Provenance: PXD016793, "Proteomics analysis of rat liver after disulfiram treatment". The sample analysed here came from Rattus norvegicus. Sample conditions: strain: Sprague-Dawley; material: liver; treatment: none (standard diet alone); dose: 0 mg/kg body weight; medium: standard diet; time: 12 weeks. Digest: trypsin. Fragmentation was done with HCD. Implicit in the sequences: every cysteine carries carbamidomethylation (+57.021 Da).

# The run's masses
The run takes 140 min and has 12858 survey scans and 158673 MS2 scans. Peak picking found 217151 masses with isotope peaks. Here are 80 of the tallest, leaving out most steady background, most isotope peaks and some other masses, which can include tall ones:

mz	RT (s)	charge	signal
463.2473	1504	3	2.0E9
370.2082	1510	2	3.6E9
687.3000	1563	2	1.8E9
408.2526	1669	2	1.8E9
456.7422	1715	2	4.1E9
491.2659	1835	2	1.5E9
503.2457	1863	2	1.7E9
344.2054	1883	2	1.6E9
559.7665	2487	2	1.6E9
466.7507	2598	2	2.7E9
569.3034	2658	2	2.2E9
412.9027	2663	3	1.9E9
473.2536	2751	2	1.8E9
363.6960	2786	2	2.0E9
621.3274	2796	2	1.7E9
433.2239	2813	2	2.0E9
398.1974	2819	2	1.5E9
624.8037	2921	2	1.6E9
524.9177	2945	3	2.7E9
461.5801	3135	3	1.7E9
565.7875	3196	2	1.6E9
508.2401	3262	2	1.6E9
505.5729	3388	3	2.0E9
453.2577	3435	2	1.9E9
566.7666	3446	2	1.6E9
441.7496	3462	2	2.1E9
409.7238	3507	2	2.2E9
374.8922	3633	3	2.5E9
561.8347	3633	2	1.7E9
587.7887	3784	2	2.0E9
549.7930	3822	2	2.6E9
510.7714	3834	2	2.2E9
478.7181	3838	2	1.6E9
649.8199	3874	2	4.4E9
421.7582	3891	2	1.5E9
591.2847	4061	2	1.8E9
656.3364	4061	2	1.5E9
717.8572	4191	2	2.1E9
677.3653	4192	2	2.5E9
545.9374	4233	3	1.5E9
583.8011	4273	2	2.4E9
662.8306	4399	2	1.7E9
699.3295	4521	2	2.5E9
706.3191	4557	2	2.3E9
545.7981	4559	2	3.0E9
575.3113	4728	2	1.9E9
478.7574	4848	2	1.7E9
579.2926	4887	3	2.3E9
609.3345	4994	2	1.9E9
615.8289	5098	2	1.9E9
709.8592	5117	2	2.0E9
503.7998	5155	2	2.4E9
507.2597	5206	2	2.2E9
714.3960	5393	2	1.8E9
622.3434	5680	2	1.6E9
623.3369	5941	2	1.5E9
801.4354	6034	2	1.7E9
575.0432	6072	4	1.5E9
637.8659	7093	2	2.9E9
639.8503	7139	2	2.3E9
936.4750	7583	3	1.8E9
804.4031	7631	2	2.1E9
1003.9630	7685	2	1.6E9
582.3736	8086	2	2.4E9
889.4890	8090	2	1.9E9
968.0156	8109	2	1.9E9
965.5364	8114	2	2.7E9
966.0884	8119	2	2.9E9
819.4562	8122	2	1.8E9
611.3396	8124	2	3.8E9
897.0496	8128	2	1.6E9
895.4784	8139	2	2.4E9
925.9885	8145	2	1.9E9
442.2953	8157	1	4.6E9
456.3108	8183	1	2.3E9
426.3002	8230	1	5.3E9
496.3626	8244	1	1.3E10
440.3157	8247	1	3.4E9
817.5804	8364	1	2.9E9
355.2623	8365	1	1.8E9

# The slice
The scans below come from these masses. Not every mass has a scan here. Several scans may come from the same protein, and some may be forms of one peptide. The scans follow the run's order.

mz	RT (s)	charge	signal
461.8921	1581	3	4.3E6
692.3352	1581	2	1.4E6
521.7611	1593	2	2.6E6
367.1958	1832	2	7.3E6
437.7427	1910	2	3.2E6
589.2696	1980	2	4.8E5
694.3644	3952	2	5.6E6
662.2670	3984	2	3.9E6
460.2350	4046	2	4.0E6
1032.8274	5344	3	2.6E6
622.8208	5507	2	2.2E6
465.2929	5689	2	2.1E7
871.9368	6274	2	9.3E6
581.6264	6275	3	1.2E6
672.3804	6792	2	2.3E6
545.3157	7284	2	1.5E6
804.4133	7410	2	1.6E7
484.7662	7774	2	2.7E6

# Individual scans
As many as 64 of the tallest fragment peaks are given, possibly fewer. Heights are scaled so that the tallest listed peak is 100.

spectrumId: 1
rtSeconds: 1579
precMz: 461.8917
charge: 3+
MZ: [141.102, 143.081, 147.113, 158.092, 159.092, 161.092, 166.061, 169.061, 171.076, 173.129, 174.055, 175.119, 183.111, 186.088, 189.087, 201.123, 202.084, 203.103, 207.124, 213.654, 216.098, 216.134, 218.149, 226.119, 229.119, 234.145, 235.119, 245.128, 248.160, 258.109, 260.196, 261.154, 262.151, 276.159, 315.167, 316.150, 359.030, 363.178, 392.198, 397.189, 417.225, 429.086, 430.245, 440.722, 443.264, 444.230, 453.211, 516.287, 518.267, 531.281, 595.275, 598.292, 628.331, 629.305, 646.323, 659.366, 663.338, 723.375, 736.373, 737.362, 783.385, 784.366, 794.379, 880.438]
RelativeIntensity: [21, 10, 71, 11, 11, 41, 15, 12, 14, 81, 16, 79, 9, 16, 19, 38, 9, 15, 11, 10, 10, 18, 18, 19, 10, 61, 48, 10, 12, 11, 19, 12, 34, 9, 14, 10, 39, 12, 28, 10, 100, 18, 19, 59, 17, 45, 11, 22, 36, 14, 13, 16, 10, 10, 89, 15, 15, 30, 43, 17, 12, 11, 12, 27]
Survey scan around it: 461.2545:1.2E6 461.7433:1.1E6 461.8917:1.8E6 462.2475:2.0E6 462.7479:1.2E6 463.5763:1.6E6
What each peak is: [(175.119, "y1 +R"), (518.267, "y4 +SQQ"), (646.323, "y5 +Q"), (783.385, "y6 +H"), (392.198, "y6(2+)"), (880.438, "y7 +P"), (440.722, "y7(2+)"), (598.292, "y10(2+) +SLD"), (189.087, "b2 +TS"), (158.092, "y1-NH3"), (629.305, "y5-NH3"), (171.076, "b2-H2O"), (258.109, "b3-H2O"), (161.092, "a2"), (316.150, "SLD internal"), (363.178, "PHQ internal")]
Potential peptides:
  TSSLDPHQSQQR (confidence 99%)

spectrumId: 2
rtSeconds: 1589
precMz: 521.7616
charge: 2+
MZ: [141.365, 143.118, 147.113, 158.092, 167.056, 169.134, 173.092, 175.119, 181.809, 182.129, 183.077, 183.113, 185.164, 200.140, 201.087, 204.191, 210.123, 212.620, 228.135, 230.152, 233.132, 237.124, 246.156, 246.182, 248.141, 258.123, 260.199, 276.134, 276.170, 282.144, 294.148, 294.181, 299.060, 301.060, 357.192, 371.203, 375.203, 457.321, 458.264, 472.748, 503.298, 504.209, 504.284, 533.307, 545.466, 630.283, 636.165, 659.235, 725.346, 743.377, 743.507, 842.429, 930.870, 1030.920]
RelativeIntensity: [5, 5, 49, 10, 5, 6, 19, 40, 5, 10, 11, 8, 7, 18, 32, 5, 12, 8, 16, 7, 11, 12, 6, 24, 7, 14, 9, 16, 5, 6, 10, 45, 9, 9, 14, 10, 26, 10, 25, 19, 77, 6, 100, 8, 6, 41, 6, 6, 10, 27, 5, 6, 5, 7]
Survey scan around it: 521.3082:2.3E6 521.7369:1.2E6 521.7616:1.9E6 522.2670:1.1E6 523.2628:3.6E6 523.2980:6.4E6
What each peak is: [(147.113, "y1 +K"), (371.203, "y3 +HS"), (630.283, "y6 +GSD"), (842.429, "y8 +VL"), (201.087, "b2 +EA"), (183.077, "b2-H2O"), (282.144, "b3-H2O"), (173.092, "a2")]
Potential peptides:
  EAVLGSDHSK (confidence 98%)

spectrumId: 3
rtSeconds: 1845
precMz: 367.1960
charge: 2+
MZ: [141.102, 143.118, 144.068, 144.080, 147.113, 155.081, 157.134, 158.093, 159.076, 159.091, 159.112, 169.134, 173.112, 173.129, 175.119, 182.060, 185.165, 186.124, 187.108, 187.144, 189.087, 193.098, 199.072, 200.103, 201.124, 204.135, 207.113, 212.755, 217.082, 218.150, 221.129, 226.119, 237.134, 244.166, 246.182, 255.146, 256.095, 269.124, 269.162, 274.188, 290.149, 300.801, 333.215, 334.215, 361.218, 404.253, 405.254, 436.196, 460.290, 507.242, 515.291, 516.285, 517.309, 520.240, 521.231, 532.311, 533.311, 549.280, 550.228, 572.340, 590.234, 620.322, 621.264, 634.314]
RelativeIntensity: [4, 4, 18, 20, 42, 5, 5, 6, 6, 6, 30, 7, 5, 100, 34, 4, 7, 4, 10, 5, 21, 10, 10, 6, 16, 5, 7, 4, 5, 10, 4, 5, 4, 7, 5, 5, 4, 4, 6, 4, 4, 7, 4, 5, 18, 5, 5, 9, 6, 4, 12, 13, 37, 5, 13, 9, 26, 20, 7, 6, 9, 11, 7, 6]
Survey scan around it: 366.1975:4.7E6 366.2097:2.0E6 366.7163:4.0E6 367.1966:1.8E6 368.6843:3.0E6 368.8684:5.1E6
What each peak is: [(175.119, "y1 +R"), (274.188, "y2 +V"), (361.218, "y3 +S"), (460.290, "y4 +V"), (517.309, "y5 +G"), (217.082, "b2 +DT"), (158.093, "y1-NH3"), (199.072, "b2-H2O"), (256.095, "b3-H2O"), (189.087, "a2")]
Potential peptides:
  DTGVSVR (confidence 95%)

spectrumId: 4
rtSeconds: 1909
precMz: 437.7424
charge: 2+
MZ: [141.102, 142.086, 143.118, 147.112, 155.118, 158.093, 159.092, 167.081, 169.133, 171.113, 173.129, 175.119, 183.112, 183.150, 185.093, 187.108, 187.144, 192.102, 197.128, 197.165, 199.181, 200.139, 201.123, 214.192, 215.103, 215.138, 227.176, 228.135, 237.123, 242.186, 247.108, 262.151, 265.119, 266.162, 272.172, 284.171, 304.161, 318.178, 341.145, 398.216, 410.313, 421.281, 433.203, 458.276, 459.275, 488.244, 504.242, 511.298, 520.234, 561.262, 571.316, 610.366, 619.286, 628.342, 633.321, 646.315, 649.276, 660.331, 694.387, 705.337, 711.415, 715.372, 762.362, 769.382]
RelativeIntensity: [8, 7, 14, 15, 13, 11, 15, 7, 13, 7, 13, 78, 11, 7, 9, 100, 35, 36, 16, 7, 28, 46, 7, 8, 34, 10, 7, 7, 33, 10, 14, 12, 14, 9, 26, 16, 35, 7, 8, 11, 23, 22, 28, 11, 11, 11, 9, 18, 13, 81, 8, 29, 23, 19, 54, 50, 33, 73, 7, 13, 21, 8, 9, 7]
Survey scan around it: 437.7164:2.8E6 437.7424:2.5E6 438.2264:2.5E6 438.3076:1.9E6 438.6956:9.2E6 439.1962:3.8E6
What each peak is: [(147.112, "y1 +K"), (284.171, "y2 +H"), (398.216, "y3 +N"), (511.298, "y4 +L"), (610.366, "y5 +V"), (711.415, "y6 +T"), (265.119, "b2 +YT"), (266.162, "y2-H2O"), (694.387, "y6-NH3"), (247.108, "b2-H2O"), (237.123, "a2")]
Potential peptides:
  YTVLNHK (confidence 90%)

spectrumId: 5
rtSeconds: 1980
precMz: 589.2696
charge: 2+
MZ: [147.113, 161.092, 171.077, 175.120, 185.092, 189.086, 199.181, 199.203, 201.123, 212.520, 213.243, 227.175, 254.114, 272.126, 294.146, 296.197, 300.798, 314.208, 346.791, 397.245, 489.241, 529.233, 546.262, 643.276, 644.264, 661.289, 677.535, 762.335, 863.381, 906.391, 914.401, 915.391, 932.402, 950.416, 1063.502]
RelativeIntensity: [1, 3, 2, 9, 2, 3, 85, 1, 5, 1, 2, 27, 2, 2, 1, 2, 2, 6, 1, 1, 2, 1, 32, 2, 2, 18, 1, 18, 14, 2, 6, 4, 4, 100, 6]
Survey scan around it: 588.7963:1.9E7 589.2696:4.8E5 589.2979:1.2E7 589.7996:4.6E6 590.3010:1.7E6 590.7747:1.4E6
What each peak is: [(175.120, "y1 +R"), (189.086, "b2 +TS"), (489.241, "b5 +RGS"), (546.262, "b6 +G"), (171.077, "b2-H2O"), (529.233, "b6-NH3"), (161.092, "a2")]
Potential peptides:
  TSRGSGECAPR (confidence 65%)

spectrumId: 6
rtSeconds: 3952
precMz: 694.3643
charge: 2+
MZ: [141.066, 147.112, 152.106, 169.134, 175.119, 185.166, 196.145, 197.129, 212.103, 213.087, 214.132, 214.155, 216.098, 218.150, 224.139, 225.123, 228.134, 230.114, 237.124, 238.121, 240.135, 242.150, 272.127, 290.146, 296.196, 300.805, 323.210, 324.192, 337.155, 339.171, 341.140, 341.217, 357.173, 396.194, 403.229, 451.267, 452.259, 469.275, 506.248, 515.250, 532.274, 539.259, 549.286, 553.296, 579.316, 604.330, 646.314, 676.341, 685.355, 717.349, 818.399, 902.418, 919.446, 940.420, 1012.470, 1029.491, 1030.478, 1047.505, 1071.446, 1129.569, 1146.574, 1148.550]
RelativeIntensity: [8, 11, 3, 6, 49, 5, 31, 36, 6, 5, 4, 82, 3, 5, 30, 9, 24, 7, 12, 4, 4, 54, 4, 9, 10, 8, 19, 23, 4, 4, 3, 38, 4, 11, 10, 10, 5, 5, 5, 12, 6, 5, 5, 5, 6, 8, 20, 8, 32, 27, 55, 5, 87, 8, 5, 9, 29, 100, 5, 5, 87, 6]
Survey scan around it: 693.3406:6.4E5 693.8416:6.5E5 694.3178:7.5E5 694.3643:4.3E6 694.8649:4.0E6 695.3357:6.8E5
What each peak is: [(175.119, "y1 +R"), (290.146, "y2 +D"), (403.229, "y3 +L"), (532.274, "y4 +E"), (646.314, "y5 +N"), (717.349, "y6 +A"), (818.399, "y7 +T"), (919.446, "y8 +T"), (1047.505, "y9 +Q"), (1146.574, "y10 +V"), (242.150, "b2 +QL"), (341.217, "b3 +V"), (469.275, "b4 +Q"), (515.250, "y4-NH3"), (902.418, "y8-NH3"), (1029.491, "y9-H2O"), (1030.478, "y9-NH3"), (224.139, "b2-H2O"), (225.123, "b2-NH3"), (323.210, "b3-H2O"), (324.192, "b3-NH3"), (451.267, "b4-H2O"), (553.296, "b5-NH3"), (214.155, "a2"), (685.355, "parent-H2O(2+)"), (212.103, "QT-H2O internal"), (228.134, "VQ internal"), (230.114, "QT internal")]
Potential peptides:
  QLVQTTANELDR (confidence 99%)

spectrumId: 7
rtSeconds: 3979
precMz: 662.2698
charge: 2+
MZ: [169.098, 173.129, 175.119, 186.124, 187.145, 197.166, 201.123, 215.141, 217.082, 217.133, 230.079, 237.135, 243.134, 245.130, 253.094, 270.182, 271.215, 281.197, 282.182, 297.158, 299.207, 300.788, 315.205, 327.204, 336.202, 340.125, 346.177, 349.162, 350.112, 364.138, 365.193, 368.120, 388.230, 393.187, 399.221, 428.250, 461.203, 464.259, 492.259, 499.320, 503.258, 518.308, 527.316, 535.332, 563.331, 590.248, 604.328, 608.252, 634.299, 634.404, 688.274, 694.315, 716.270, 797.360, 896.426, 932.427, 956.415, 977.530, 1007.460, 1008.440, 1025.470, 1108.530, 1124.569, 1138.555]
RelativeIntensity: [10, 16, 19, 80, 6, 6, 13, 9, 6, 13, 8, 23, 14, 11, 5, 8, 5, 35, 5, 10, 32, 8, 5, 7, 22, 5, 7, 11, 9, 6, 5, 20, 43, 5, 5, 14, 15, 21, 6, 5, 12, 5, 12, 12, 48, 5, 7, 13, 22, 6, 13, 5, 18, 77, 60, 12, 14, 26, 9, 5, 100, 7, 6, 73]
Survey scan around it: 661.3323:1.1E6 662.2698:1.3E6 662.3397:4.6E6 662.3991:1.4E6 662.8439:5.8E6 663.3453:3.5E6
What each peak is: -
Potential peptides: no confident match

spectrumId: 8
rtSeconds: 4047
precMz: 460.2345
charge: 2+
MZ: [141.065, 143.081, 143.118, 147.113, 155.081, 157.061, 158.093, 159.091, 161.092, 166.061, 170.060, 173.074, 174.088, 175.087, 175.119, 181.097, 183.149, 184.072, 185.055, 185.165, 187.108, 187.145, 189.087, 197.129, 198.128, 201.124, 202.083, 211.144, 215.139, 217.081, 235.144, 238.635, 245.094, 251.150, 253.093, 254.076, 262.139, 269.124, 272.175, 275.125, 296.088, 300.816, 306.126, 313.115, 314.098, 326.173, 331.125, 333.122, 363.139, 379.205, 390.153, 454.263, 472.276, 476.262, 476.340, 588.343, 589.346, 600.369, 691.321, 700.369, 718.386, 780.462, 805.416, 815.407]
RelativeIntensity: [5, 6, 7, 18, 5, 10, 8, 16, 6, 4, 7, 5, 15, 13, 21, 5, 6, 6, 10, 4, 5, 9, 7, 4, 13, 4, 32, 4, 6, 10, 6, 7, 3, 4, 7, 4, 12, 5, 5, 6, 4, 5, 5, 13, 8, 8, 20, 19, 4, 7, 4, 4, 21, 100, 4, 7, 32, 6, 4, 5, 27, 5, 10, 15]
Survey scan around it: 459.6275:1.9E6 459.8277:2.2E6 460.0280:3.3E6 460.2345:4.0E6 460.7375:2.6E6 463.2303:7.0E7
What each peak is: [(175.119, "y1 +R"), (379.205, "y3 +GF"), (476.262, "y4 +P"), (238.635, "y4(2+)"), (589.346, "y5 +L"), (718.386, "y6 +E"), (805.416, "y7 +S"), (202.083, "b2 +NS"), (331.125, "b3 +E"), (158.093, "y1-NH3"), (700.369, "y6-H2O"), (184.072, "b2-H2O"), (185.055, "b2-NH3"), (313.115, "b3-H2O"), (314.098, "b3-NH3"), (174.088, "a2"), (155.081, "PG internal"), (183.149, "LP-CO internal"), (189.087, "SE-CO internal"), (211.144, "LP internal"), (217.081, "SE internal")]
Potential peptides:
  NSELPGFR (confidence 99%)

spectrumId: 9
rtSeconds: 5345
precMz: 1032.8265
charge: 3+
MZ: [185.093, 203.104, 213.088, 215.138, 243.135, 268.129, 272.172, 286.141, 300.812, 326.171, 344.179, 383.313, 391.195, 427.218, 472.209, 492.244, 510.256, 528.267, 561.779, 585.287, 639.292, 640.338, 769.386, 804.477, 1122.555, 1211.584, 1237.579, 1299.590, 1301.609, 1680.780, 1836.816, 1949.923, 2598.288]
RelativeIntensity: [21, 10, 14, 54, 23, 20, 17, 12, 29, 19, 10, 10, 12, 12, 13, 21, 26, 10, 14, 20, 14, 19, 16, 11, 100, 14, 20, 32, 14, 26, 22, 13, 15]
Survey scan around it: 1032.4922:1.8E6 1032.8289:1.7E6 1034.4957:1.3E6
What each peak is: [(640.338, "y6"), (769.386, "y7 +E"), (1122.555, "y10 +PQQ"), (561.779, "y10(2+)"), (1237.579, "y11 +D"), (1680.780, "y15"), (1949.923, "y18 +IGV"), (243.135, "b2 +EI"), (344.179, "b3 +T"), (326.171, "b3-H2O"), (427.218, "b4-H2O"), (528.267, "b5-H2O"), (215.138, "a2"), (185.093, "DP-CO internal"), (203.104, "TT internal"), (213.088, "DP internal"), (585.287, "PGSTEI internal")]
Potential peptides:
  EITTTEPGSTEIGVSDQLDPQQEGAHVEK isolated at M+1 (confidence 90%)

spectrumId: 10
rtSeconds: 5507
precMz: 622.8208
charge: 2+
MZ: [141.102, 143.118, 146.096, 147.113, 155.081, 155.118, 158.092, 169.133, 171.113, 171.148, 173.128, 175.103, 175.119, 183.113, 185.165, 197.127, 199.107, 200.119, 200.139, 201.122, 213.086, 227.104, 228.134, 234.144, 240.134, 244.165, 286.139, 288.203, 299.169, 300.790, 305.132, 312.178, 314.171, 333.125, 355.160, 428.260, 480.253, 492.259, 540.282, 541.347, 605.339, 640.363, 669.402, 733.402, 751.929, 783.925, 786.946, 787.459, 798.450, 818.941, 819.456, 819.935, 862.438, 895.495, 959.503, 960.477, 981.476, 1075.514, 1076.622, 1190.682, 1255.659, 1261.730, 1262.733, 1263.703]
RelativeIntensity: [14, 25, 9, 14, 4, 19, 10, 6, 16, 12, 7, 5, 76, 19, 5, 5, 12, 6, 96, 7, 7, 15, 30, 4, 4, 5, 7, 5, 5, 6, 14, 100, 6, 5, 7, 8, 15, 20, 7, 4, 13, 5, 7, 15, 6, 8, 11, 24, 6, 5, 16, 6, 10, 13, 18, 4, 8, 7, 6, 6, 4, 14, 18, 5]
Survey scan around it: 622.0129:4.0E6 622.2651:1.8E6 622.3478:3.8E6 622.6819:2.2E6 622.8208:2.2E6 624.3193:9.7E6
What each peak is: [(175.119, "y1 +R"), (288.203, "y2 +L"), (492.259, "y4 +GM(ox)"), (605.339, "y5 +L"), (733.402, "y6 +Q"), (862.438, "y7 +E"), (959.503, "y8 +P"), (480.253, "y8(2+)"), (171.113, "b2 +GL"), (286.139, "b3 +D"), (158.092, "y1-NH3"), (428.260, "y4-CH4SO"), (541.347, "y5-CH4SO"), (669.402, "y6-CH4SO"), (798.450, "y7-CH4SO"), (895.495, "y8-CH4SO"), (143.118, "a2"), (299.169, "QLG internal"), (355.160, "PEQ internal")]
Potential peptides:
  GLDPEQLGM(ox)LR (confidence 99%)

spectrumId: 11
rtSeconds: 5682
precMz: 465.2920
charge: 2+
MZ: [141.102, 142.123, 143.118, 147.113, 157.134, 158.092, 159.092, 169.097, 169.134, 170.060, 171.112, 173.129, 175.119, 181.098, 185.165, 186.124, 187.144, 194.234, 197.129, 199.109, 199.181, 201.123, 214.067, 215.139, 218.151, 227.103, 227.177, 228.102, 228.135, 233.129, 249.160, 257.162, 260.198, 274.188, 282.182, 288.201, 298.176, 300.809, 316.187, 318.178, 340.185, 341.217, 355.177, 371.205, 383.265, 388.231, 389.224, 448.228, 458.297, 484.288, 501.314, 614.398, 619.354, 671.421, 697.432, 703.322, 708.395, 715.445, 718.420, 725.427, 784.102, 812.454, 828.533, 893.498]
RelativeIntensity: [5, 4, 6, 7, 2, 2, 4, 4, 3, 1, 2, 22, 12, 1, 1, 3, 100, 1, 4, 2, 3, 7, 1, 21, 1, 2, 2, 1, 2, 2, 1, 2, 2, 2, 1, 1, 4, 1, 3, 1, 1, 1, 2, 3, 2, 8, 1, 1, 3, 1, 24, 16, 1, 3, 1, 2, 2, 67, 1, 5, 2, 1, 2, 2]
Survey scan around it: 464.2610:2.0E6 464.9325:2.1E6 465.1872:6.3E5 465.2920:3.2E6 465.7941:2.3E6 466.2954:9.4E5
What each peak is: [(175.119, "y1 +R"), (274.188, "y2 +V"), (388.231, "y3 +N"), (501.314, "y4 +L"), (614.398, "y5 +L"), (715.445, "y6 +T"), (828.533, "y7 +L"), (215.139, "b2 +TL"), (316.187, "b3 +T"), (158.092, "y1-NH3"), (257.162, "y2-NH3"), (371.205, "y3-NH3"), (484.288, "y4-NH3"), (697.432, "y6-H2O"), (197.129, "b2-H2O"), (298.176, "b3-H2O"), (187.144, "a2"), (199.181, "LL-CO internal"), (227.177, "LL internal"), (228.135, "LN internal"), (341.217, "LLN internal")]
Potential peptides:
  TLTLLNVR (confidence 99%)

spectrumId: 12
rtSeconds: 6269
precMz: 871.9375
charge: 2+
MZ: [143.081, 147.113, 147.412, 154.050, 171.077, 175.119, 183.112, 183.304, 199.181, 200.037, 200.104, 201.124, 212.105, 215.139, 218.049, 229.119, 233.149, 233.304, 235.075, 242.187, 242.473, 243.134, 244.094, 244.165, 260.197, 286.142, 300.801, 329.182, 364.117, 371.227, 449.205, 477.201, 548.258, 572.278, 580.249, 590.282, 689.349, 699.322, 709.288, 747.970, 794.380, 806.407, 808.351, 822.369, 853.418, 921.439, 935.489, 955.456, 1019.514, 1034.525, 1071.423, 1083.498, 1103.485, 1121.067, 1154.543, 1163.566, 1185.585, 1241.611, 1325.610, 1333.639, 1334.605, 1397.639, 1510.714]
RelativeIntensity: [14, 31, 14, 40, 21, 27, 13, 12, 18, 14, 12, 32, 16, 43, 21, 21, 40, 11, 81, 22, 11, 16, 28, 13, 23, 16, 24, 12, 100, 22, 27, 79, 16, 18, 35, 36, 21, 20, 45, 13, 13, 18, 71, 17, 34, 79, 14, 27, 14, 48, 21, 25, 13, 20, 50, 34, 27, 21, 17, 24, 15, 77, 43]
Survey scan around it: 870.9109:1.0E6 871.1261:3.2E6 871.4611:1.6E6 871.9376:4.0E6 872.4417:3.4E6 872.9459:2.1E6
What each peak is: [(233.149, "y2 +LT"), (235.075, "b2 +SM(ox)"), (364.117, "b3 +E"), (477.201, "b4 +L"), (590.282, "b5 +L"), (689.349, "b6 +V"), (955.456, "b8 +EH"), (1083.498, "b9 +Q"), (1154.543, "b10 +A"), (1397.639, "b12 +QD"), (699.322, "b12(2+)"), (1510.714, "b13 +I"), (215.139, "y2-H2O"), (171.077, "b2-CH4SO"), (572.278, "b5-H2O"), (1019.514, "b9-CH4SO"), (1333.639, "b12-CH4SO"), (449.205, "a4")]
Potential peptides:
  SM(ox)ELLVEHQAQDILT (confidence 99%)

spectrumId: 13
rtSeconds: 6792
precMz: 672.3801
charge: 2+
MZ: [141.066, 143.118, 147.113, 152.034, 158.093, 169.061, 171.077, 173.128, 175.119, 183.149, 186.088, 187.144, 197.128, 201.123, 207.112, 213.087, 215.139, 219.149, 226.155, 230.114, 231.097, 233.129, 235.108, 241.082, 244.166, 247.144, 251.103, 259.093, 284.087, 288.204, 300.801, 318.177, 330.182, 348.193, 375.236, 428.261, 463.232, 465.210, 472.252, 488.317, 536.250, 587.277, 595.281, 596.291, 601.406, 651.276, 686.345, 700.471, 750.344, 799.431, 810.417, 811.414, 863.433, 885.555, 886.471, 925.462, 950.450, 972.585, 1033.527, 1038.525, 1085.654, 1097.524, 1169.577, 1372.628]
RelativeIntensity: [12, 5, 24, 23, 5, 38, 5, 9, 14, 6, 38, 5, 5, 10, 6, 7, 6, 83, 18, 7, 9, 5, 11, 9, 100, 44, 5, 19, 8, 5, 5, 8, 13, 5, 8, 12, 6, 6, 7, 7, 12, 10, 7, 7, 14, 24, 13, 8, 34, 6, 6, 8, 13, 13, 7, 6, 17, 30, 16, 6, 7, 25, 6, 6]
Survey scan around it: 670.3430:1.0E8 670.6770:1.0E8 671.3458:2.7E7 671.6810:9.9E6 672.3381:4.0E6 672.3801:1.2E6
What each peak is: [(175.119, "y1 +R"), (288.204, "y2 +L"), (375.236, "y3 +S"), (488.317, "y4 +L"), (601.406, "y5 +L"), (700.471, "y6 +V"), (885.555, "y8 +GQ"), (972.585, "y9 +S"), (259.093, "b2 +EE"), (158.093, "y1-NH3"), (241.082, "b2-H2O"), (231.097, "a2")]
Potential peptides:
  EEISGQVLLSLR (confidence 99%)

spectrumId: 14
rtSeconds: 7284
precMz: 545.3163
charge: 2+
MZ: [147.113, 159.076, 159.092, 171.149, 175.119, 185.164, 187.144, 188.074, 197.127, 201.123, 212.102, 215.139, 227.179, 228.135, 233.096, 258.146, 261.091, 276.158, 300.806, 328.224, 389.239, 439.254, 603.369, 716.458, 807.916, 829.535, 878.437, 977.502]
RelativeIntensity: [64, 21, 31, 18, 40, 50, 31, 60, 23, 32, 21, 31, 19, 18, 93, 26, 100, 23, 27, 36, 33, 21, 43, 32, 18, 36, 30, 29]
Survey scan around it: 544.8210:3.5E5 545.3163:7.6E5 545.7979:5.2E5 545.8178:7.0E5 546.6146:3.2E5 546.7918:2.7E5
What each peak is: [(147.113, "y1 +K"), (276.158, "y2 +E"), (389.239, "y3 +L"), (603.369, "y5 +TI"), (716.458, "y6 +I"), (829.535, "y7 +L"), (261.091, "b2 +ME"), (258.146, "y2-H2O"), (233.096, "a2"), (187.144, "IT-CO internal"), (197.127, "IT-H2O internal"), (215.139, "IT internal"), (328.224, "LIT internal")]
Potential peptides:
  MELITILEK (confidence 99%)

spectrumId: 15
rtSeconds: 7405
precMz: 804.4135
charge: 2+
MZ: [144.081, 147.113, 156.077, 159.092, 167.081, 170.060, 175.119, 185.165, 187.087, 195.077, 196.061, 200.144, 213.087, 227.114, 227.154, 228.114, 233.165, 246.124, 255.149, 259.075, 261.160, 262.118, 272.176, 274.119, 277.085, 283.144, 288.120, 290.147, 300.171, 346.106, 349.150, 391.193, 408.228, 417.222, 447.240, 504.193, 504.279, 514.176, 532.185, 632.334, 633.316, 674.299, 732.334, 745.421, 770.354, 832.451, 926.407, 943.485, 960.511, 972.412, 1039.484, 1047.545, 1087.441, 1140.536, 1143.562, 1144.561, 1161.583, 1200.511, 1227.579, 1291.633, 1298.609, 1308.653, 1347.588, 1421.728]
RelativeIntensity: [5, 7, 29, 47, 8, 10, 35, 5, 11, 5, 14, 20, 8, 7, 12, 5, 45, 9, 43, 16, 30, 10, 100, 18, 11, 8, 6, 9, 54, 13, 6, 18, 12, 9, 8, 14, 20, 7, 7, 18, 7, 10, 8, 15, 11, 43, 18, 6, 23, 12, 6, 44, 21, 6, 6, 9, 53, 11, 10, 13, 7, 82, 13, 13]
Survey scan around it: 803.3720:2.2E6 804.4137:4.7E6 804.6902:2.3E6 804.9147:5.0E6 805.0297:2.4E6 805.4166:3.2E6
What each peak is: [(175.119, "y1 +R"), (290.147, "y2 +D"), (391.193, "y3 +T"), (504.279, "y4 +L"), (632.334, "y5 +Q"), (745.421, "y6 +L"), (832.451, "y7 +S"), (960.511, "y8 +Q"), (1047.545, "y9 +S"), (1161.583, "y10 +N"), (1308.653, "y11 +F"), (1421.728, "y12 +L"), (300.171, "b2 +WL"), (447.240, "b3 +F"), (943.485, "y8-NH3"), (1144.561, "y10-NH3"), (1291.633, "y11-NH3"), (272.176, "a2"), (233.165, "LF-CO internal"), (261.160, "LF internal"), (262.118, "FN internal"), (349.150, "FNS internal"), (159.092, "imm. W")]
Potential peptides:
  WLFNSQSLQLTDR (confidence 99%)

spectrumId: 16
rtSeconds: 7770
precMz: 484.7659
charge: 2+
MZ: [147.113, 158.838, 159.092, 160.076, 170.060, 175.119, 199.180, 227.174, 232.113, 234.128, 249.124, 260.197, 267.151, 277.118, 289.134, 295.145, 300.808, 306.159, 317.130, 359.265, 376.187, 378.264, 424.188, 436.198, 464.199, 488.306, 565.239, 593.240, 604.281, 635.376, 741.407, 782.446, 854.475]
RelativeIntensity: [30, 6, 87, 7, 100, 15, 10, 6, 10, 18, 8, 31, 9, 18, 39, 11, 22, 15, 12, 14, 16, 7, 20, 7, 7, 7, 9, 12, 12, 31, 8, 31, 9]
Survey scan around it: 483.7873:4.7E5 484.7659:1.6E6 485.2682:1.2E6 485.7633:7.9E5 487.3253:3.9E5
What each peak is: [(147.113, "y1 +K"), (260.197, "y2 +L"), (359.265, "y3 +V"), (488.306, "y4 +E"), (635.376, "y5 +F"), (782.446, "y6 +F"), (306.159, "a2"), (376.187, "FEV internal"), (424.188, "FFE internal"), (159.092, "imm. W")]
Potential peptides:
  WFFEVLK (confidence 99%)

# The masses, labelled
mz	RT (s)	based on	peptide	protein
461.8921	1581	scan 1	TSSLDPHQSQQR	Stat2
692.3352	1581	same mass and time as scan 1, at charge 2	TSSLDPHQSQQR	Stat2
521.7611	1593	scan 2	EAVLGSDHSK	Stat2
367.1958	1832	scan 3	DTGVSVR	Ceacam1
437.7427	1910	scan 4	YTVLNHK	Stat2
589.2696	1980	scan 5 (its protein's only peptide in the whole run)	TSRGSGECAPR (uncertain)	Nol7, if the peptide is right (rests on one peptide)
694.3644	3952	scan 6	QLVQTTANELDR	Stat2
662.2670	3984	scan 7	unlabelled	-
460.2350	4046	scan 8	NSELPGFR	Stat2
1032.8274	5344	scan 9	EITTTEPGSTEIGVSDQLDPQQEGAHVEK isolated at M+1	Gbf1
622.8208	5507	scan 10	GLDPEQLGM(ox)LR	Stat2
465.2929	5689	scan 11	TLTLLNVR	Ceacam1
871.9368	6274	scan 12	SM(ox)ELLVEHQAQDILT	Psmd13
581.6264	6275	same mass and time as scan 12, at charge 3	SM(ox)ELLVEHQAQDILT	Psmd13
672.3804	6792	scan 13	EEISGQVLLSLR	Gbf1
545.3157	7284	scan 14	MELITILEK	Kpnb1
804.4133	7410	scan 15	WLFNSQSLQLTDR	Ceacam1
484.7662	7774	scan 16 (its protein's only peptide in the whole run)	WFFEVLK	Tlcd4 (rests on one peptide)

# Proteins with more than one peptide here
- Scans 1, 2, 4, 6, 8 and 10: 6 peptides of Signal transducer and activator of transcription (Stat2, Q5XI26). These scans cover residues 46-55, 177-183, 185-208, 367-374 and 511-521 of its 842 residues.
- Scans 3, 11 and 15: 3 peptides of Cell adhesion molecule CEACAM1 (Ceacam1, P16573). These scans cover residues 199-206 and 348-367 of its 519 residues.
- Scans 9 and 13: 2 peptides of Golgi brefeldin A resistant guanine nucleotide exchange factor 1 (Gbf1, F1M8X9). These scans cover residues 317-345 and 1215-1226 of its 1862 residues.